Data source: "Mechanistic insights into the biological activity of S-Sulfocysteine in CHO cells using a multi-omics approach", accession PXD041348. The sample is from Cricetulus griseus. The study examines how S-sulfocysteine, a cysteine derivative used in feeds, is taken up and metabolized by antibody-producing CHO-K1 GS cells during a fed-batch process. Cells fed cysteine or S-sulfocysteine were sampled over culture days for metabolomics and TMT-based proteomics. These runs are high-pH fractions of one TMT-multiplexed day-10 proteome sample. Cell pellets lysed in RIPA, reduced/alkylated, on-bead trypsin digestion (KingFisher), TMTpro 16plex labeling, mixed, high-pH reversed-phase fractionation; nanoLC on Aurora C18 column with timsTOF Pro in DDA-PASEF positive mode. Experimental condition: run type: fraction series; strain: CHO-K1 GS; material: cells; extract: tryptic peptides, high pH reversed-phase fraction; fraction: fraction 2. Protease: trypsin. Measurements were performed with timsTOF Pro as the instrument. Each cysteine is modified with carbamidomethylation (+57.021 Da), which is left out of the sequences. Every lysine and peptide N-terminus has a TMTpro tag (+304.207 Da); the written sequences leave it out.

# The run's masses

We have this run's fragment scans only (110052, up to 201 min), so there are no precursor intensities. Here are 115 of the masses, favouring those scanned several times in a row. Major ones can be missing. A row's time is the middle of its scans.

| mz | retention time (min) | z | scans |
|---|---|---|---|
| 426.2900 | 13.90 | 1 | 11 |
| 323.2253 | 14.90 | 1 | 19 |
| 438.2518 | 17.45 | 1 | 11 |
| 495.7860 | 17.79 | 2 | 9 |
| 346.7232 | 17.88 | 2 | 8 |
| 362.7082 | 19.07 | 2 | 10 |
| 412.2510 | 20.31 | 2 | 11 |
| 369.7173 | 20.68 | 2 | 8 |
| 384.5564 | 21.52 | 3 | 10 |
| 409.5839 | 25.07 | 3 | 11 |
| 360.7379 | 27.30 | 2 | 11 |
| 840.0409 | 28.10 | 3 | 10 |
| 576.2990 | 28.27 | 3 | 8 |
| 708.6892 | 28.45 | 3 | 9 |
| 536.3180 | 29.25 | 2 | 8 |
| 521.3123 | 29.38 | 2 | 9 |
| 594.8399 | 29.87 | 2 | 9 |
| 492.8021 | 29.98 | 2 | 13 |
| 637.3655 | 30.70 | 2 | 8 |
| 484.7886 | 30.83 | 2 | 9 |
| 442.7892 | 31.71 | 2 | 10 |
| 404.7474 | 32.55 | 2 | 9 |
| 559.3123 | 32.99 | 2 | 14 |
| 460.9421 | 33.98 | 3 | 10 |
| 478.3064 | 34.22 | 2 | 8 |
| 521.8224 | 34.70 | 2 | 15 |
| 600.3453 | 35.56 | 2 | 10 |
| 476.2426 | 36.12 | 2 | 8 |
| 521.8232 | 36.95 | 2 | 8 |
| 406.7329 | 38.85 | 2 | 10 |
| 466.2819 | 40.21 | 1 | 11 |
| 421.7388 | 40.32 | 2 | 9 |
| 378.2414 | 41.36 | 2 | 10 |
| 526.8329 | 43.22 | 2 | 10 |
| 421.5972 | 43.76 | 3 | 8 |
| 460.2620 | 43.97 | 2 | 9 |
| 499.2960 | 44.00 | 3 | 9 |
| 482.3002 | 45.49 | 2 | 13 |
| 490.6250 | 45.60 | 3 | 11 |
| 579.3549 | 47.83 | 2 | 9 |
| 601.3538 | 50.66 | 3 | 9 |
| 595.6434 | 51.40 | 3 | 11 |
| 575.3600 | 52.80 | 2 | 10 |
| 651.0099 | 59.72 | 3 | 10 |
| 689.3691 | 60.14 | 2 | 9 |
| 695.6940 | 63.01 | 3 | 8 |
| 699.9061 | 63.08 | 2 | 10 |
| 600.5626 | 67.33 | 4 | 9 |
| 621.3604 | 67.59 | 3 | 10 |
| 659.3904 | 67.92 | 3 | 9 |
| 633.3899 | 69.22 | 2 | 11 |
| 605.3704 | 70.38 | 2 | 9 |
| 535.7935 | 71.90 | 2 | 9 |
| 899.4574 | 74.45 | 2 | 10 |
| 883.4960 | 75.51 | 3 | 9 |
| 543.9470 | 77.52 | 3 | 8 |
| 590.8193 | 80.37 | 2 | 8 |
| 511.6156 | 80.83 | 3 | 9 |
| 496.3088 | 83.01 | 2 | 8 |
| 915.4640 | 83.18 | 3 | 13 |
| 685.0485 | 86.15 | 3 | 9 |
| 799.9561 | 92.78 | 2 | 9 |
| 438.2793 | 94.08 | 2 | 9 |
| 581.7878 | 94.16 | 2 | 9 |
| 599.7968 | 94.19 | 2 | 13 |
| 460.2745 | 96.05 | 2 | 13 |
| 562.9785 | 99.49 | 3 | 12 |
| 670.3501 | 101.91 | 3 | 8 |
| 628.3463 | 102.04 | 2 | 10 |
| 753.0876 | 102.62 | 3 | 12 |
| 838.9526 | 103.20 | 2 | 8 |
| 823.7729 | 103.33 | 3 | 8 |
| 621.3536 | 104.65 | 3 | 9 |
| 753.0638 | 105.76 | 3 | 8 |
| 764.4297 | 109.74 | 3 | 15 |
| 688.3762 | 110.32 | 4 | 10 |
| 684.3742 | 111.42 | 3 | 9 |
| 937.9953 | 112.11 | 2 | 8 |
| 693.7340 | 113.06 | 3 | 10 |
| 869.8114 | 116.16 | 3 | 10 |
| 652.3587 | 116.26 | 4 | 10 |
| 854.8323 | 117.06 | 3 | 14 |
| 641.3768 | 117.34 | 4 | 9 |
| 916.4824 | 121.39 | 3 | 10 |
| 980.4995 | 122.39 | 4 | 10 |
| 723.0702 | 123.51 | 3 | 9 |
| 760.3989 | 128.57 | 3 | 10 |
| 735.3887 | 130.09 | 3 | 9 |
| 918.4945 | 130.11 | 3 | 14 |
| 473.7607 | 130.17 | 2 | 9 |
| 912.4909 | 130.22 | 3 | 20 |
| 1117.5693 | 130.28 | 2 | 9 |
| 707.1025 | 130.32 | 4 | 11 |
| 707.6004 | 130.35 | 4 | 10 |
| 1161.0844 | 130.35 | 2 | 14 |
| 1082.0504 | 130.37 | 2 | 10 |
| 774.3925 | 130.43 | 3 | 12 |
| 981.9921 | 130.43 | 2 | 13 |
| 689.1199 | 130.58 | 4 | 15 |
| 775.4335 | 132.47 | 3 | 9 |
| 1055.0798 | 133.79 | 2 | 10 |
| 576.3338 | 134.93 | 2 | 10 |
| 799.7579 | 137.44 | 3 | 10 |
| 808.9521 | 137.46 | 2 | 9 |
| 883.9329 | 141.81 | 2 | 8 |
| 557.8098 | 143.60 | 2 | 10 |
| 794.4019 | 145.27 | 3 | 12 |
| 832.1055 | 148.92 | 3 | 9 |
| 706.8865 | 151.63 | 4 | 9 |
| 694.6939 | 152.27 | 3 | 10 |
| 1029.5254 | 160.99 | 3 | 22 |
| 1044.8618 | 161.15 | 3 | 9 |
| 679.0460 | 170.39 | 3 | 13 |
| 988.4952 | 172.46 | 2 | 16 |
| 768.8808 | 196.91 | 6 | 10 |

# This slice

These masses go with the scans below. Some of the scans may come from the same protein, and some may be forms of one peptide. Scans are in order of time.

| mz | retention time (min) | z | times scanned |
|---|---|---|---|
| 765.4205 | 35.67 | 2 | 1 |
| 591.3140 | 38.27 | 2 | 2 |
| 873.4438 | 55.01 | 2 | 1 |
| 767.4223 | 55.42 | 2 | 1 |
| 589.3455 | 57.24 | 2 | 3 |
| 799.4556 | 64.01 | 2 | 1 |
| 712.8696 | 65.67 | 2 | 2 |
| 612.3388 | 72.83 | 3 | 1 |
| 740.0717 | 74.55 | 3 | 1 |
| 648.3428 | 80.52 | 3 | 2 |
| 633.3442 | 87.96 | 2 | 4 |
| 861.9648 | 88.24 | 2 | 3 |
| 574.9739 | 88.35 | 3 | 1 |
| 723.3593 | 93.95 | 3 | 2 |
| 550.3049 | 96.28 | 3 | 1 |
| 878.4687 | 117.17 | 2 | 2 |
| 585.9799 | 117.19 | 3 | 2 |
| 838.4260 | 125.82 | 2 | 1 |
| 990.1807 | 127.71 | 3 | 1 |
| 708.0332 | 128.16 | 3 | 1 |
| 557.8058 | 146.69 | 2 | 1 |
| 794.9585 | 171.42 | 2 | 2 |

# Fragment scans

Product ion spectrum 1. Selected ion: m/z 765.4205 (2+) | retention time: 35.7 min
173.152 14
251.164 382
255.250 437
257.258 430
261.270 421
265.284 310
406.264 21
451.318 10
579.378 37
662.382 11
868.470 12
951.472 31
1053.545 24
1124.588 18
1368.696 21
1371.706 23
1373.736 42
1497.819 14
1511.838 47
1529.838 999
Annotation: b(1)+ at 406.264, y(1)+ at 451.318, y(2)+ at 579.378, b(4)+ at 662.382, y(5)+ at 868.470, b(7)+ at 951.472, y(7)+ at 1053.545, y(8)+ at 1124.588, precursor+ at 1529.838
Candidate sequences:
1. TAGQSSDQK (confidence 90%)
Protein: E3 ubiquitin-protein ligase UHRF (H671_5g15174, A0A061I1Z0)

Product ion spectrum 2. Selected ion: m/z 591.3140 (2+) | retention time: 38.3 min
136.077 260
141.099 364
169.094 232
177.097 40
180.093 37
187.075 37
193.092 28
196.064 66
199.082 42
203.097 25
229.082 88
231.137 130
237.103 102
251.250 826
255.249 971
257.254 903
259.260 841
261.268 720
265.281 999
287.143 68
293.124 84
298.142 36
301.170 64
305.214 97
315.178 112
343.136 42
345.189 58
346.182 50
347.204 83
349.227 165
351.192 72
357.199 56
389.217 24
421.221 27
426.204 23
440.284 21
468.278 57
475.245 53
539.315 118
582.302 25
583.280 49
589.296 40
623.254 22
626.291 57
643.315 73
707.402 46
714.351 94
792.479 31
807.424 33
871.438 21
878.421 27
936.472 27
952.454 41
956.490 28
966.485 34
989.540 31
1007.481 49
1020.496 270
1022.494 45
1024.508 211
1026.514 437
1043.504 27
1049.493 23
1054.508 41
Annotation: imm. Y at 136.077, tag ion at 305.214, y(3)+ at 346.182, a(1)+ at 440.284, b(1)+ at 468.278, b(2)+ at 539.315, precursor-H2O++ at 582.302, y(6)-NH3+ at 626.291, y(6)+ at 643.315, b(4)+ at 707.402, y(7)+ at 714.351
Candidate sequences:
1. YAPAEGNR (confidence 90%)
Protein: E3 ubiquitin-protein ligase UHRF (H671_5g15174, A0A061I1Z0)

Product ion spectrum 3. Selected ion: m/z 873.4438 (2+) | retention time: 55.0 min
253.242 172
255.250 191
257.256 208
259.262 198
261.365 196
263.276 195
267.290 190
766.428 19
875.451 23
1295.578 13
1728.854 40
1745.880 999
Annotation: y(4)+ at 766.428, b(8)+ at 1295.578, precursor+ at 1745.880
Candidate sequences:
1. CQQQMAEDK (confidence 90%)
Protein: NF-kappa-B essential modulator (H671_xg20765, A0A061HX16)

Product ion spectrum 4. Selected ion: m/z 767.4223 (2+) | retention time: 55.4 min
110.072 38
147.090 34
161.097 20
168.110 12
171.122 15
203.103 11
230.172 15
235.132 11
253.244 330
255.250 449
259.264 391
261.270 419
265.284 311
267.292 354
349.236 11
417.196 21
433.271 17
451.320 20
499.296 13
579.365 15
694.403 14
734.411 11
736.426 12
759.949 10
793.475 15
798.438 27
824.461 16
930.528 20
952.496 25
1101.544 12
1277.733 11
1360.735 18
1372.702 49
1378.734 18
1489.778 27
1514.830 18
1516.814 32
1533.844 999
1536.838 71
Annotation: b(1)+ at 433.271, y(1)+ at 451.320, b(4)+ at 736.426, y(4)+ at 798.438, b(6)+ at 952.496, precursor+ at 1533.844
Candidate sequences:
1. QTTTSEMK (confidence 90%)
Protein: KICSTOR subunit 2 (Kics2, A0A8C2QPG2)

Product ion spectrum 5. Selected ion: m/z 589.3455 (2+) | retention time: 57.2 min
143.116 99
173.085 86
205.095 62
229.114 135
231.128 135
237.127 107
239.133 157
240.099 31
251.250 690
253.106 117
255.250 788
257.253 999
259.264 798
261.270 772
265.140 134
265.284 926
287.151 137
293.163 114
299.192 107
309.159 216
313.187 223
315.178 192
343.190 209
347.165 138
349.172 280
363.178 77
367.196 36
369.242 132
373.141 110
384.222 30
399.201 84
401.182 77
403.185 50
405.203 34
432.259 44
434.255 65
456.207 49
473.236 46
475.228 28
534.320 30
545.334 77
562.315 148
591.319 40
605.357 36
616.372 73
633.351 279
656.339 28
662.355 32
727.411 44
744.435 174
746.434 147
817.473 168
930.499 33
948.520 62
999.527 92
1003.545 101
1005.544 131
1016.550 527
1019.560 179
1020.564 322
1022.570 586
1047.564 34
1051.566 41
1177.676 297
Annotation: y(4)+ at 432.259, b(1)+ at 434.255, a(2)+ at 534.320, y(5)+ at 545.334, b(2)+ at 562.315, a(3)+ at 605.357, y(6)+ at 616.372, b(3)+ at 633.351, y(7)-NH3+ at 727.411, y(7)+ at 744.435, b(4)+ at 746.434, b(5)+ at 817.473, precursor+ at 1177.676
Candidate sequences:
1. EQALAVSR (confidence 90%)
Protein: Vacuolar proton pump subunit B (Atp6v1b2, A0A061IQ35)

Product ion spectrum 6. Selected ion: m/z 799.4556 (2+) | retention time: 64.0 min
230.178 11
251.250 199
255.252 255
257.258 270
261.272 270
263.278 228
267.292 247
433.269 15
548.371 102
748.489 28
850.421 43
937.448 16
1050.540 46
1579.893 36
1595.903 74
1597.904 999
Annotation: b(1)+ at 433.269, y(2)+ at 548.371, y(4)+ at 748.489, b(5)+ at 850.421, b(6)+ at 937.448, b(7)+ at 1050.540, precursor+ at 1597.904
Candidate sequences:
1. QSSQDSLPK (confidence 90%)
Protein: Alpha-mannosidase (Man2a1, A0A8C2LPL6)

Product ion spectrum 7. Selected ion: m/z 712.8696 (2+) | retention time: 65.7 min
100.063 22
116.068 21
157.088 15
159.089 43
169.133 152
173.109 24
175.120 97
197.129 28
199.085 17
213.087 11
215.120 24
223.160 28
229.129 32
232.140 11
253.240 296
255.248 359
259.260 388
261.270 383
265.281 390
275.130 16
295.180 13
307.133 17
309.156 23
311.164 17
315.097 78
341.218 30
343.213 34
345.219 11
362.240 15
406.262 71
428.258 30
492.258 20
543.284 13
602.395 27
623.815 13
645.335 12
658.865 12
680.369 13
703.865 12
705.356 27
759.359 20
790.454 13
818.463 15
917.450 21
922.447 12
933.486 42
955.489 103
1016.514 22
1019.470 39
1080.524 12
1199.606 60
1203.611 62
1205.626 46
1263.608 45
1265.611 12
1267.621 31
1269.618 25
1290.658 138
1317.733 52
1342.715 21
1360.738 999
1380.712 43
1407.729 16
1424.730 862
Annotation: y(1)+ at 175.120, y(2)+ at 232.140, y(3)+ at 345.219, b(1)+ at 406.262, y(4)+ at 492.258, b(3)+ at 602.395, precursor-H2O++ at 703.865, y(7)-CH4SO+ at 759.359, b(5)+ at 818.463, y(8)+ at 922.447, b(6)+ at 933.486, y(9)-CH4SO+ at 955.489, y(9)+ at 1019.470, b(7)+ at 1080.524, precursor+ at 1424.730
Candidate sequences:
1. TPVSEDM[+15.9949]LGR (confidence 90%)
Protein: Vacuolar proton pump subunit B (Atp6v1b2, A0A061IQ35)

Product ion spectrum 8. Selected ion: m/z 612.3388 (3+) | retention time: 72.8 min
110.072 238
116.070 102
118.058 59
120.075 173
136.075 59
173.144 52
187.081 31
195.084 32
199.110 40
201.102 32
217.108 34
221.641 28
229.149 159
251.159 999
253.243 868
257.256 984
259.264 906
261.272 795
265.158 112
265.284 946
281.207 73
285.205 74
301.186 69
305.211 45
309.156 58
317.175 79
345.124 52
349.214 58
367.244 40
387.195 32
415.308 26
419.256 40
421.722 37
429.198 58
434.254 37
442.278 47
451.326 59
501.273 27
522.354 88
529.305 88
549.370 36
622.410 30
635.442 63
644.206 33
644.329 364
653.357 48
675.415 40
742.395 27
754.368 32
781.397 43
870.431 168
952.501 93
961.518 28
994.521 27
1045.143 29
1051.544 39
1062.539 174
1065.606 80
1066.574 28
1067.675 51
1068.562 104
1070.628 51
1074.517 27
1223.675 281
Annotation: imm. H at 110.072, b(1)++ at 221.641, b(2)++ at 265.158, b(1)+ at 442.278, y(1)+ at 451.326, y(2)+ at 522.354, b(2)+ at 529.305, y(3)+ at 635.442, b(3)+ at 644.329, b(5)+ at 870.431
Candidate sequences:
1. HSDPEVACLAK (confidence 90%)
Protein: Transcription elongation factor A (SII) N-terminal and central domain containing 2 (Tceanc2, G3GTM0)

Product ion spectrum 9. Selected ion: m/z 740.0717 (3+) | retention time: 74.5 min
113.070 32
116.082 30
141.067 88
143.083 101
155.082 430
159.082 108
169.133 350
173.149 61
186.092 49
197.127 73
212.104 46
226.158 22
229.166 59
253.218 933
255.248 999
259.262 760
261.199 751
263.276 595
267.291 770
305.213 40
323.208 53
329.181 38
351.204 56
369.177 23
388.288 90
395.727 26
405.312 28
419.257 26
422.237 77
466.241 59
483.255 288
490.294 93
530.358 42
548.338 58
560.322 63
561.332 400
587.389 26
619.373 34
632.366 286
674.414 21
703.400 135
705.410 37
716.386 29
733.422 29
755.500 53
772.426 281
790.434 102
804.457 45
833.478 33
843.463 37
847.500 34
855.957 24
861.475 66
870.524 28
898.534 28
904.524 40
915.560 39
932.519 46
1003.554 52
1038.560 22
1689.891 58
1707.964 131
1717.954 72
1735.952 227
Annotation: tag ion at 305.213, y(3)+ at 329.181, internal PGPV at 351.204, y(4)-NH3+ at 369.177, b(1)+ at 419.257, y(5)+ at 483.255, b(2)+ at 490.294, b(3)+ at 561.332, internal ADK at 619.373, b(4)+ at 632.366, b(5)+ at 703.400, b(6)-H2O+ at 772.426, b(6)+ at 790.434, a(7)+ at 833.478, b(7)-H2O+ at 843.463, y(16)-H2O++ at 855.957, b(7)+ at 861.475, y(6)-NH3+ at 898.534, y(6)+ at 915.560, b(8)+ at 932.519, b(9)+ at 1003.554, a(13)+ at 1707.964, b(13)-H2O+ at 1717.954, b(13)+ at 1735.952
Candidate sequences:
1. NAAAASAAANADKPGPVN (confidence 99%)
Protein: Large ribosomal subunit protein mL53 (I79_019604, G3I7V5)

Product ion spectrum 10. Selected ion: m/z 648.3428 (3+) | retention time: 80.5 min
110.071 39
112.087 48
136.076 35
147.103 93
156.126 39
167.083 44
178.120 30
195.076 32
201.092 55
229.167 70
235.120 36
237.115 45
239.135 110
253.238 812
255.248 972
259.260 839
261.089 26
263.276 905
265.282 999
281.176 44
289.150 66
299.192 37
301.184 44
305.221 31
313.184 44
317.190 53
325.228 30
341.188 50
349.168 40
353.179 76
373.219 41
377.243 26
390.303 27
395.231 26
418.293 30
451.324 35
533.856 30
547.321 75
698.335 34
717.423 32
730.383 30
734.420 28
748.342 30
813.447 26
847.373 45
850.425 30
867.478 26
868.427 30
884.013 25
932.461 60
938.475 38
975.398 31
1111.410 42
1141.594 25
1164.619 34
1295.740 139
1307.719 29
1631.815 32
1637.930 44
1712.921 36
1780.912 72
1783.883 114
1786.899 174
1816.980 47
Annotation: imm. R-NH3 at 112.087, y(1)+ at 451.324, b(9)++ at 698.335, b(5)+ at 850.425, y(8)+ at 1307.719
Candidate sequences:
1. AMEVDMEERPK (confidence 90%)
Protein: Nucleolar protein 16 (Nop16, G3H196)

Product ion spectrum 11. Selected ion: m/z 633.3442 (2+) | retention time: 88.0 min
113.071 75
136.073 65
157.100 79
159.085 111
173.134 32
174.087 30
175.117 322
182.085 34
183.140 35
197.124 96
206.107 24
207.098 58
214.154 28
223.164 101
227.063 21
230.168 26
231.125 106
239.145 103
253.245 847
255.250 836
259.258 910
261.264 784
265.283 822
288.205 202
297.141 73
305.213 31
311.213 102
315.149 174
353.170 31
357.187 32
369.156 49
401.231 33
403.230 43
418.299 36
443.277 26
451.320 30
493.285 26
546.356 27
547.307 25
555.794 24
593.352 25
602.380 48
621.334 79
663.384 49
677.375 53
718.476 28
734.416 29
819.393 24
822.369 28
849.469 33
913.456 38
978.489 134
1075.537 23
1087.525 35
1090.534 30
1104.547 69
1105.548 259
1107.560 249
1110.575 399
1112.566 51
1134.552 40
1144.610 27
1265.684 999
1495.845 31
Annotation: y(1)+ at 175.117, y(2)+ at 288.205, tag ion at 305.213, y(3)+ at 403.230, b(2)+ at 493.285, b(3)+ at 621.334, b(4)+ at 734.416, b(6)+ at 978.489, precursor+ at 1265.684
Candidate sequences:
1. GMQLEDLR (confidence 75%)
2. something unlisted (confidence 25%)
Protein: NF-kappa-B essential modulator (H671_xg20765, A0A061HX16), if the peptide is right

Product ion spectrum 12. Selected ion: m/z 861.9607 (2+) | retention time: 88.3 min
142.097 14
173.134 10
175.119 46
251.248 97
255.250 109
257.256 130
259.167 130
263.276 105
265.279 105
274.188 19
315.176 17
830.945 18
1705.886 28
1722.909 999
Annotation: y(1)+ at 175.119, y(2)+ at 274.188, precursor+ at 1722.909
Candidate sequences:
1. ATNLNCSVVADVR (confidence 60%)
2. something unlisted (confidence 40%)
Protein: Large ribosomal subunit protein mL53 (I79_019604, G3I7V5), if the peptide is right

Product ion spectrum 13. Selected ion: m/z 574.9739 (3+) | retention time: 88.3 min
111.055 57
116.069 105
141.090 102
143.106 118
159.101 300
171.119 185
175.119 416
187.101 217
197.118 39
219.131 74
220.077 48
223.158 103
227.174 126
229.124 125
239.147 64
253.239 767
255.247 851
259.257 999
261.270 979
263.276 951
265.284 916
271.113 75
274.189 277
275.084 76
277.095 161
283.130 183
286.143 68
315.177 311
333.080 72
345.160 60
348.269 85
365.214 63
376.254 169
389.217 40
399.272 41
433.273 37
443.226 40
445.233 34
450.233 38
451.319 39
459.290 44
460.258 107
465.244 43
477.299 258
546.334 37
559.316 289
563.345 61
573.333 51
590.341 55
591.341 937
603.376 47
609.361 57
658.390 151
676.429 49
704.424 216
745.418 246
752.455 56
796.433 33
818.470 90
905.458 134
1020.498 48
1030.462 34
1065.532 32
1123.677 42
Annotation: y(1)+ at 175.119, y(2)+ at 274.189, b(1)+ at 376.254, y(3)+ at 389.217, y(4)-NH3+ at 443.226, b(2)-H2O+ at 459.290, y(4)+ at 460.258, b(2)+ at 477.299, y(5)+ at 559.316, a(3)+ at 563.345, b(3)-H2O+ at 573.333, b(3)+ at 591.341, y(6)+ at 658.390, a(4)+ at 676.429, b(4)+ at 704.424, y(7)+ at 745.418, b(5)+ at 818.470, y(8)+ at 905.458, b(7)+ at 1065.532
Candidate sequences:
1. ATNLNCSVVADVR (confidence 99%)
Protein: Large ribosomal subunit protein mL53 (I79_019604, G3I7V5)

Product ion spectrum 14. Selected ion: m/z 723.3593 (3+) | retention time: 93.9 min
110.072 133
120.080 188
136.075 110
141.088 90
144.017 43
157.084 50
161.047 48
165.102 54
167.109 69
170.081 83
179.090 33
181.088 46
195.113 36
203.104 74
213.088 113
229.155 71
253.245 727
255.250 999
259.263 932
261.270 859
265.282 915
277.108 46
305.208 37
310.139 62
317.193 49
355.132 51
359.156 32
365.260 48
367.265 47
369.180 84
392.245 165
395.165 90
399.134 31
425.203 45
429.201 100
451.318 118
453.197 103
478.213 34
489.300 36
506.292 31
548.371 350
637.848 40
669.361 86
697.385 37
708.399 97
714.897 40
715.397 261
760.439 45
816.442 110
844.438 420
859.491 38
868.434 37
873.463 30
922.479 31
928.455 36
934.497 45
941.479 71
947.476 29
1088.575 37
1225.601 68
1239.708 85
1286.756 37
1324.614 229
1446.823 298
Annotation: imm. F at 120.080, internal PPD at 310.139, b(1)+ at 392.245, y(1)+ at 451.318, internal PPEE at 453.197, b(2)+ at 489.300, y(2)+ at 548.371, b(4)-H2O+ at 697.385, y(3)+ at 708.399, b(4)+ at 715.397, a(5)+ at 816.442, b(5)+ at 844.438, y(4)+ at 868.434, b(6)+ at 941.479, y(8)+ at 1324.614
Candidate sequences:
1. SPPEEPPDFCCPK (confidence 99%)
Protein: NF-kappa-B essential modulator (H671_xg20765, A0A061HX16)

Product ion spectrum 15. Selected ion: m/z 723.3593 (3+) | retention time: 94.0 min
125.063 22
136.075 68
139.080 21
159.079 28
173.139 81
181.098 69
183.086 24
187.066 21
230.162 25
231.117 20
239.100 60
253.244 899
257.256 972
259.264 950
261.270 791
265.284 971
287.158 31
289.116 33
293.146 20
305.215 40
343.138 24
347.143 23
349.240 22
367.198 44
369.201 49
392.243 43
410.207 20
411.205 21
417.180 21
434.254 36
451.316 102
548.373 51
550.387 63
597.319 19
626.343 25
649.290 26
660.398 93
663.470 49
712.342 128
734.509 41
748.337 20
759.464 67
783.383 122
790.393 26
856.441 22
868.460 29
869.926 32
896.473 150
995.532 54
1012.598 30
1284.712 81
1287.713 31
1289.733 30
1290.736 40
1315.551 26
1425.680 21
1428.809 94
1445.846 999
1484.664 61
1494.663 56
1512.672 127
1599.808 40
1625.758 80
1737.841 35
Same precursor as scan 14 and at about the same time. Shared peaks include scan 14's b(1)+, y(1)+ and y(2)+.
Annotation: tag ion at 305.215, b(1)+ at 392.243, y(1)+ at 451.316, y(2)+ at 548.373
Candidate sequences:
1. SPPEEPPDFCCPK (confidence 90%)
Protein: NF-kappa-B essential modulator (H671_xg20765, A0A061HX16)
Looks chimeric with: EYDALVK, 2+, precursor 723.43. Ions: y(2)+ at 550.387, b(2)+ at 597.319, y(3)+ at 663.470, y(4)+ at 734.509, b(4)+ at 783.383, b(5)+ at 896.473, b(6)+ at 995.532, y(6)+ at 1012.598

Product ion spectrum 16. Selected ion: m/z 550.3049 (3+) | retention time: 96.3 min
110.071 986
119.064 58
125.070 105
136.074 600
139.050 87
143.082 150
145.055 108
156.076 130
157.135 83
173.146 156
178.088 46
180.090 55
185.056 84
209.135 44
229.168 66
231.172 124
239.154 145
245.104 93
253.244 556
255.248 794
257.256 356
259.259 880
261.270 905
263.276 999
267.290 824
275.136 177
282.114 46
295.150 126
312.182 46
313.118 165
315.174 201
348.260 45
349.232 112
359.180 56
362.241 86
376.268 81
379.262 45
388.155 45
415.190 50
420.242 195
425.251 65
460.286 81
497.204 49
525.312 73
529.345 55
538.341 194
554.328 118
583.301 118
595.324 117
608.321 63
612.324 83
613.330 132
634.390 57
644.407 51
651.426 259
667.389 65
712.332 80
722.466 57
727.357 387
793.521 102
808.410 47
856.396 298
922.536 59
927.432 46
Annotation: imm. H at 110.071, imm. Y at 136.074, y(2)-NH3+ at 295.150, y(2)+ at 312.182, b(1)+ at 362.241, y(3)+ at 425.251, y(4)+ at 538.341, b(3)+ at 612.324, y(5)-NH3+ at 634.390, y(5)+ at 651.426, y(6)+ at 722.466, b(4)+ at 727.357, b(5)+ at 856.396, y(8)+ at 922.536, b(6)+ at 927.432
Candidate sequences:
1. GYSDEAALILHR (confidence 99%)
Protein: Alpha-mannosidase (Man2a1, A0A8C2LPL6)

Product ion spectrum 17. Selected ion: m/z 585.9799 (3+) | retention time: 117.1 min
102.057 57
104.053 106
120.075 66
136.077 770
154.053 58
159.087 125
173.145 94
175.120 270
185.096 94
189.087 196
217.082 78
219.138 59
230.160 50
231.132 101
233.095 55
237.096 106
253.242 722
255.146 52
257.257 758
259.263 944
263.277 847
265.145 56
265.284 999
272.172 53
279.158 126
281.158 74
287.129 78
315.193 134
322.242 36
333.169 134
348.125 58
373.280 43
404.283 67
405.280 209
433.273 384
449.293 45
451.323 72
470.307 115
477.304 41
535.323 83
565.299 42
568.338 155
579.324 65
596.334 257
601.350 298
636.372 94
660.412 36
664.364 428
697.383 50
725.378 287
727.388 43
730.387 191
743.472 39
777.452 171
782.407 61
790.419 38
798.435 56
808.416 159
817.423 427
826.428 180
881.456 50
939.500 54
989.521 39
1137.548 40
Annotation: imm. M at 104.053, imm. Y at 136.077, y(1)+ at 175.120, y(2)-NH3+ at 255.146, y(2)+ at 272.172, internal SEM at 348.125, a(1)+ at 405.280, b(1)+ at 433.273, y(4)+ at 470.307, a(2)+ at 568.338, b(2)+ at 596.334, y(5)+ at 601.350, a(3)+ at 697.383, b(3)+ at 725.378, y(6)+ at 730.387, a(4)+ at 798.435, b(4)-H2O+ at 808.416, y(7)+ at 817.423, b(4)+ at 826.428, b(5)+ at 939.500
Candidate sequences:
1. QYETLSEMVVPR (confidence 99%)
Protein: V-type proton ATPase subunit C (Atp6v1c1, A0A8C2MPF3)

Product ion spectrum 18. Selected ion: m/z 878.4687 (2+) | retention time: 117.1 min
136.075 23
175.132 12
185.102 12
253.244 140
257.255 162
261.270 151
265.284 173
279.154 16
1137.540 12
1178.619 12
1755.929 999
Annotation: imm. Y at 136.075, precursor+ at 1755.929
Candidate sequences:
1. QYETLSEMVVPR (confidence 60%)
2. something unlisted (confidence 40%)
Protein: V-type proton ATPase subunit C (Atp6v1c1, A0A8C2MPF3), if the peptide is right

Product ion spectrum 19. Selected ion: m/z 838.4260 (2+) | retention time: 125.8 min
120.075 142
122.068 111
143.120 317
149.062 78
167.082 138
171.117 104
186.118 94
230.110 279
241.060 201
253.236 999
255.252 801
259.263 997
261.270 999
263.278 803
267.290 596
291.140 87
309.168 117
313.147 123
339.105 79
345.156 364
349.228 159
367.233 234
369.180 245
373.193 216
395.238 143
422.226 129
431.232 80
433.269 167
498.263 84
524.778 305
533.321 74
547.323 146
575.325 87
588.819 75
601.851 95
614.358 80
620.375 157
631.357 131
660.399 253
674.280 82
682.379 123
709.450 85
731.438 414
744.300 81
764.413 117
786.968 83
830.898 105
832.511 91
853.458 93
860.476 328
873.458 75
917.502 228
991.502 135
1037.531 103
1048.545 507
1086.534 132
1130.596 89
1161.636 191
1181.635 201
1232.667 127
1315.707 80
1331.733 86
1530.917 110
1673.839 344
Annotation: y(2)+ at 230.110, b(1)+ at 433.269, b(2)+ at 547.323, b(3)+ at 660.399, b(4)+ at 731.438, b(5)+ at 860.476, b(6)+ at 991.502, b(7)+ at 1048.545, b(8)+ at 1161.636, b(9)+ at 1232.667, b(10)+ at 1331.733
Candidate sequences:
1. QNLAEMGLAVDPN (confidence 90%)
Protein: Nucleolar protein 16 (Nop16, G3H196)

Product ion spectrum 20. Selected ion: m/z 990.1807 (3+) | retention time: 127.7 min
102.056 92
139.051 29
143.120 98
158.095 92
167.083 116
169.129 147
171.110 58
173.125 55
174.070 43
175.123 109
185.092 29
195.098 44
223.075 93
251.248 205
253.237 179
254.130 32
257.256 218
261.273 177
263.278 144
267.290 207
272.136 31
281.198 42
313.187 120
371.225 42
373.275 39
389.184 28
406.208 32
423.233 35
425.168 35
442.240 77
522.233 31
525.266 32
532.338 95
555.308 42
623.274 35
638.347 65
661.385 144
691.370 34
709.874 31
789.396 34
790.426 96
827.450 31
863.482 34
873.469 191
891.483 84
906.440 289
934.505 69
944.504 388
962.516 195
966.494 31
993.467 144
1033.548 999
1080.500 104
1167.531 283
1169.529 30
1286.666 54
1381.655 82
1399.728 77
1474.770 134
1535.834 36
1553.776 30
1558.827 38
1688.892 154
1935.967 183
Annotation: imm. E at 102.056, y(1)-NH3+ at 158.095, internal PS-H2O at 167.083, internal PS at 185.092, y(4)+ at 522.233, b(3)+ at 532.338, y(5)+ at 623.274, b(4)+ at 661.385, b(5)+ at 790.426, a(6)+ at 863.482, b(6)-H2O+ at 873.469, b(6)+ at 891.483, y(8)+ at 906.440, b(7)-H2O+ at 944.504, b(7)+ at 962.516, y(9)+ at 993.467, b(8)+ at 1033.548, y(10)+ at 1080.500, y(11)+ at 1167.531, b(11)-H2O+ at 1286.666, y(13)+ at 1381.655, b(12)-H2O+ at 1399.728, b(13)+ at 1474.770, b(15)+ at 1688.892, y(19)+ at 1935.967
Candidate sequences:
1. GAVEETAAPSSLGITLSSSPVSTSEMR (confidence 99%)
Protein: Multiple PDZ domain protein (Mpdz, A0A8C2N0K3)

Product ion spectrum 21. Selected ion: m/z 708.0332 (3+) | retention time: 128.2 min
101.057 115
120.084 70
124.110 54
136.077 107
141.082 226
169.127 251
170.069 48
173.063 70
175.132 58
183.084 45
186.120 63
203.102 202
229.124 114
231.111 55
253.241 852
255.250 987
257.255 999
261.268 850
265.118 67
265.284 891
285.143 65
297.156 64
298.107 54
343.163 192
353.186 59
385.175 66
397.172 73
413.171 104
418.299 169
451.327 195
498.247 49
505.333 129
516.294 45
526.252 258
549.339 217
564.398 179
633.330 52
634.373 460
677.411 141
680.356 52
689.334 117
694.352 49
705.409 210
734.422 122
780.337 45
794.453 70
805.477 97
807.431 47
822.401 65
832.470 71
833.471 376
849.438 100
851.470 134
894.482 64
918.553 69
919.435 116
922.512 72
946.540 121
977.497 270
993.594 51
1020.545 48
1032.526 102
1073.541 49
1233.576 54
Annotation: b(1)+ at 418.299, b(2)+ at 549.339, b(3)+ at 677.411, y(6)+ at 689.334, b(4)+ at 734.422, b(5)+ at 849.438, y(8)+ at 919.435, b(6)+ at 977.497, y(9)+ at 1032.526, b(7)-NH3+ at 1073.541
Candidate sequences:
1. LMQGDQILMVNGEDVR (confidence 90%)
Protein: Multiple PDZ domain protein (Mpdz, A0A8C2N0K3)

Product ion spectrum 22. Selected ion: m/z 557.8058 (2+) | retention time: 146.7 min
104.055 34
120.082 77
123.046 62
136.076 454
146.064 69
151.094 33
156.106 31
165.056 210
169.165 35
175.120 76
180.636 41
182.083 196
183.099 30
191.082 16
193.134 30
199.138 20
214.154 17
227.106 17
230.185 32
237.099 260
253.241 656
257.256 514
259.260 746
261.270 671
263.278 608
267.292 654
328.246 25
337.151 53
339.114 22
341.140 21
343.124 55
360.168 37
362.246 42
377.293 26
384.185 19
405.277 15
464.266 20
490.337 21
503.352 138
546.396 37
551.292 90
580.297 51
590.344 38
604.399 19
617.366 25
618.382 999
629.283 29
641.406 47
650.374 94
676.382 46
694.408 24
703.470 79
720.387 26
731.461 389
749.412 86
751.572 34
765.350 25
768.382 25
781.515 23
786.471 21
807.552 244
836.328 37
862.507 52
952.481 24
Annotation: no assignments
Candidate sequences: not identified

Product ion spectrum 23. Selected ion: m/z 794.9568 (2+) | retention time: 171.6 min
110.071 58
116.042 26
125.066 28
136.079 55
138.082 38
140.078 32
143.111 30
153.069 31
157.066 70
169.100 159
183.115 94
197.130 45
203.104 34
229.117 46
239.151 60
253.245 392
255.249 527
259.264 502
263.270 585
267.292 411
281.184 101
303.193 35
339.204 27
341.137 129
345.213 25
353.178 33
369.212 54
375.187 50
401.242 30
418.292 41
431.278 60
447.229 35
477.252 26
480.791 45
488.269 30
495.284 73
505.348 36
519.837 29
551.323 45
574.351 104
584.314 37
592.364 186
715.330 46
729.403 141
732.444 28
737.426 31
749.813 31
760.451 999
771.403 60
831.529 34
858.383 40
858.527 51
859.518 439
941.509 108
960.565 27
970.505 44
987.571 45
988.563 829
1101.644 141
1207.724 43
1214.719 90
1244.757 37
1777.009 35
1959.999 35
Annotation: y(3)+ at 375.187, b(1)+ at 418.292, y(4)+ at 488.269, b(3)-H2O+ at 574.351, b(3)+ at 592.364, b(5)+ at 760.451, a(6)+ at 831.529, b(6)+ at 859.518, a(7)+ at 960.565, b(7)+ at 988.563, b(8)+ at 1101.644, b(9)+ at 1214.719
Candidate sequences:
1. LSSPAVELLNEL (confidence 99%)
Protein: Alpha-mannosidase (Man2a1, A0A8C2LPL6)

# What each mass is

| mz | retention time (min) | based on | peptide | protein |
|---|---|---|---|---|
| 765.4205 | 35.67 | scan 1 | TAGQSSDQK | E3 ubiquitin-protein ligase UHRF (A0A061I1Z0) |
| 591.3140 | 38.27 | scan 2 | YAPAEGNR | E3 ubiquitin-protein ligase UHRF (A0A061I1Z0) |
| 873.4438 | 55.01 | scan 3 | CQQQMAEDK | NF-kappa-B essential modulator (A0A061HX16) |
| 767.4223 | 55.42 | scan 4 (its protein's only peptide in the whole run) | QTTTSEMK | Kics2 (rests on one peptide) |
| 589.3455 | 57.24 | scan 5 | EQALAVSR | Atp6v1b2 |
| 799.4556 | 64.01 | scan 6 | QSSQDSLPK | Man2a1 |
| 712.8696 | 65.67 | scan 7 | TPVSEDM[+15.9949]LGR | Atp6v1b2 |
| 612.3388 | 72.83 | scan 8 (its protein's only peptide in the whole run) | HSDPEVACLAK | Tceanc2 (rests on one peptide) |
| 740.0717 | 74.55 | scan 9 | NAAAASAAANADKPGPVN | Large ribosomal subunit protein mL53 (G3I7V5) |
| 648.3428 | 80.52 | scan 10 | AMEVDMEERPK | Nop16 |
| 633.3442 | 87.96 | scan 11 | GMQLEDLR (uncertain) | NF-kappa-B essential modulator (A0A061HX16), if the peptide is right |
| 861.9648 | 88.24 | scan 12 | ATNLNCSVVADVR (uncertain) | Large ribosomal subunit protein mL53 (G3I7V5), if the peptide is right |
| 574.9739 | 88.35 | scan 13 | ATNLNCSVVADVR | Large ribosomal subunit protein mL53 (G3I7V5) |
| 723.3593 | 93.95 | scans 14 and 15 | SPPEEPPDFCCPK | NF-kappa-B essential modulator (A0A061HX16) |
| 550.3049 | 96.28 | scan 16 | GYSDEAALILHR | Man2a1 |
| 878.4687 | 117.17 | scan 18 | QYETLSEMVVPR (uncertain) | Atp6v1c1, if the peptide is right |
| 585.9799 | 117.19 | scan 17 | QYETLSEMVVPR | Atp6v1c1 |
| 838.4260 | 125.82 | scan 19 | QNLAEMGLAVDPN | Nop16 |
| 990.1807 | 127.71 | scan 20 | GAVEETAAPSSLGITLSSSPVSTSEMR | Mpdz |
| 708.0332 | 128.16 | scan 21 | LMQGDQILMVNGEDVR | Mpdz |
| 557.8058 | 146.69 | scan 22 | unknown | - |
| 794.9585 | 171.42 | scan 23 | LSSPAVELLNEL | Man2a1 |

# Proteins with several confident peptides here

- Scans 1 and 2: 2 peptides of E3 ubiquitin-protein ligase UHRF (H671_5g15174, A0A061I1Z0). These scans cover residues 533-541 and 587-594 of its 1620 residues.
- Scans 3, 14 and 15: 2 peptides of NF-kappa-B essential modulator (H671_xg20765, A0A061HX16). These scans cover residues 149-157 and 398-410 of its 430 residues. Scan 11 may belong here too.
- Scans 5 and 7: 2 peptides of Vacuolar proton pump subunit B (Atp6v1b2, A0A061IQ35). These scans cover residues 30-37 and 121-130 of its 511 residues.
- Scans 6, 16 and 23: 3 peptides of Alpha-mannosidase (Man2a1, A0A8C2LPL6). These scans cover residues 628-636, 1027-1038 and 1064-1075 of its 1147 residues.
- Scans 9 and 13: 2 peptides of Large ribosomal subunit protein mL53 (I79_019604, G3I7V5). These scans cover residues 53-65 and 107-124 of its 128 residues. Scan 12 may belong here too.
- Scans 10 and 19: 2 peptides of Nucleolar protein 16 (Nop16, G3H196). These scans cover residues 51-63 and 75-85 of its 178 residues.
- Scans 20 and 21: 2 peptides of Multiple PDZ domain protein (Mpdz, A0A8C2N0K3). These scans cover residues 337-363 and 1760-1775 of its 2064 residues.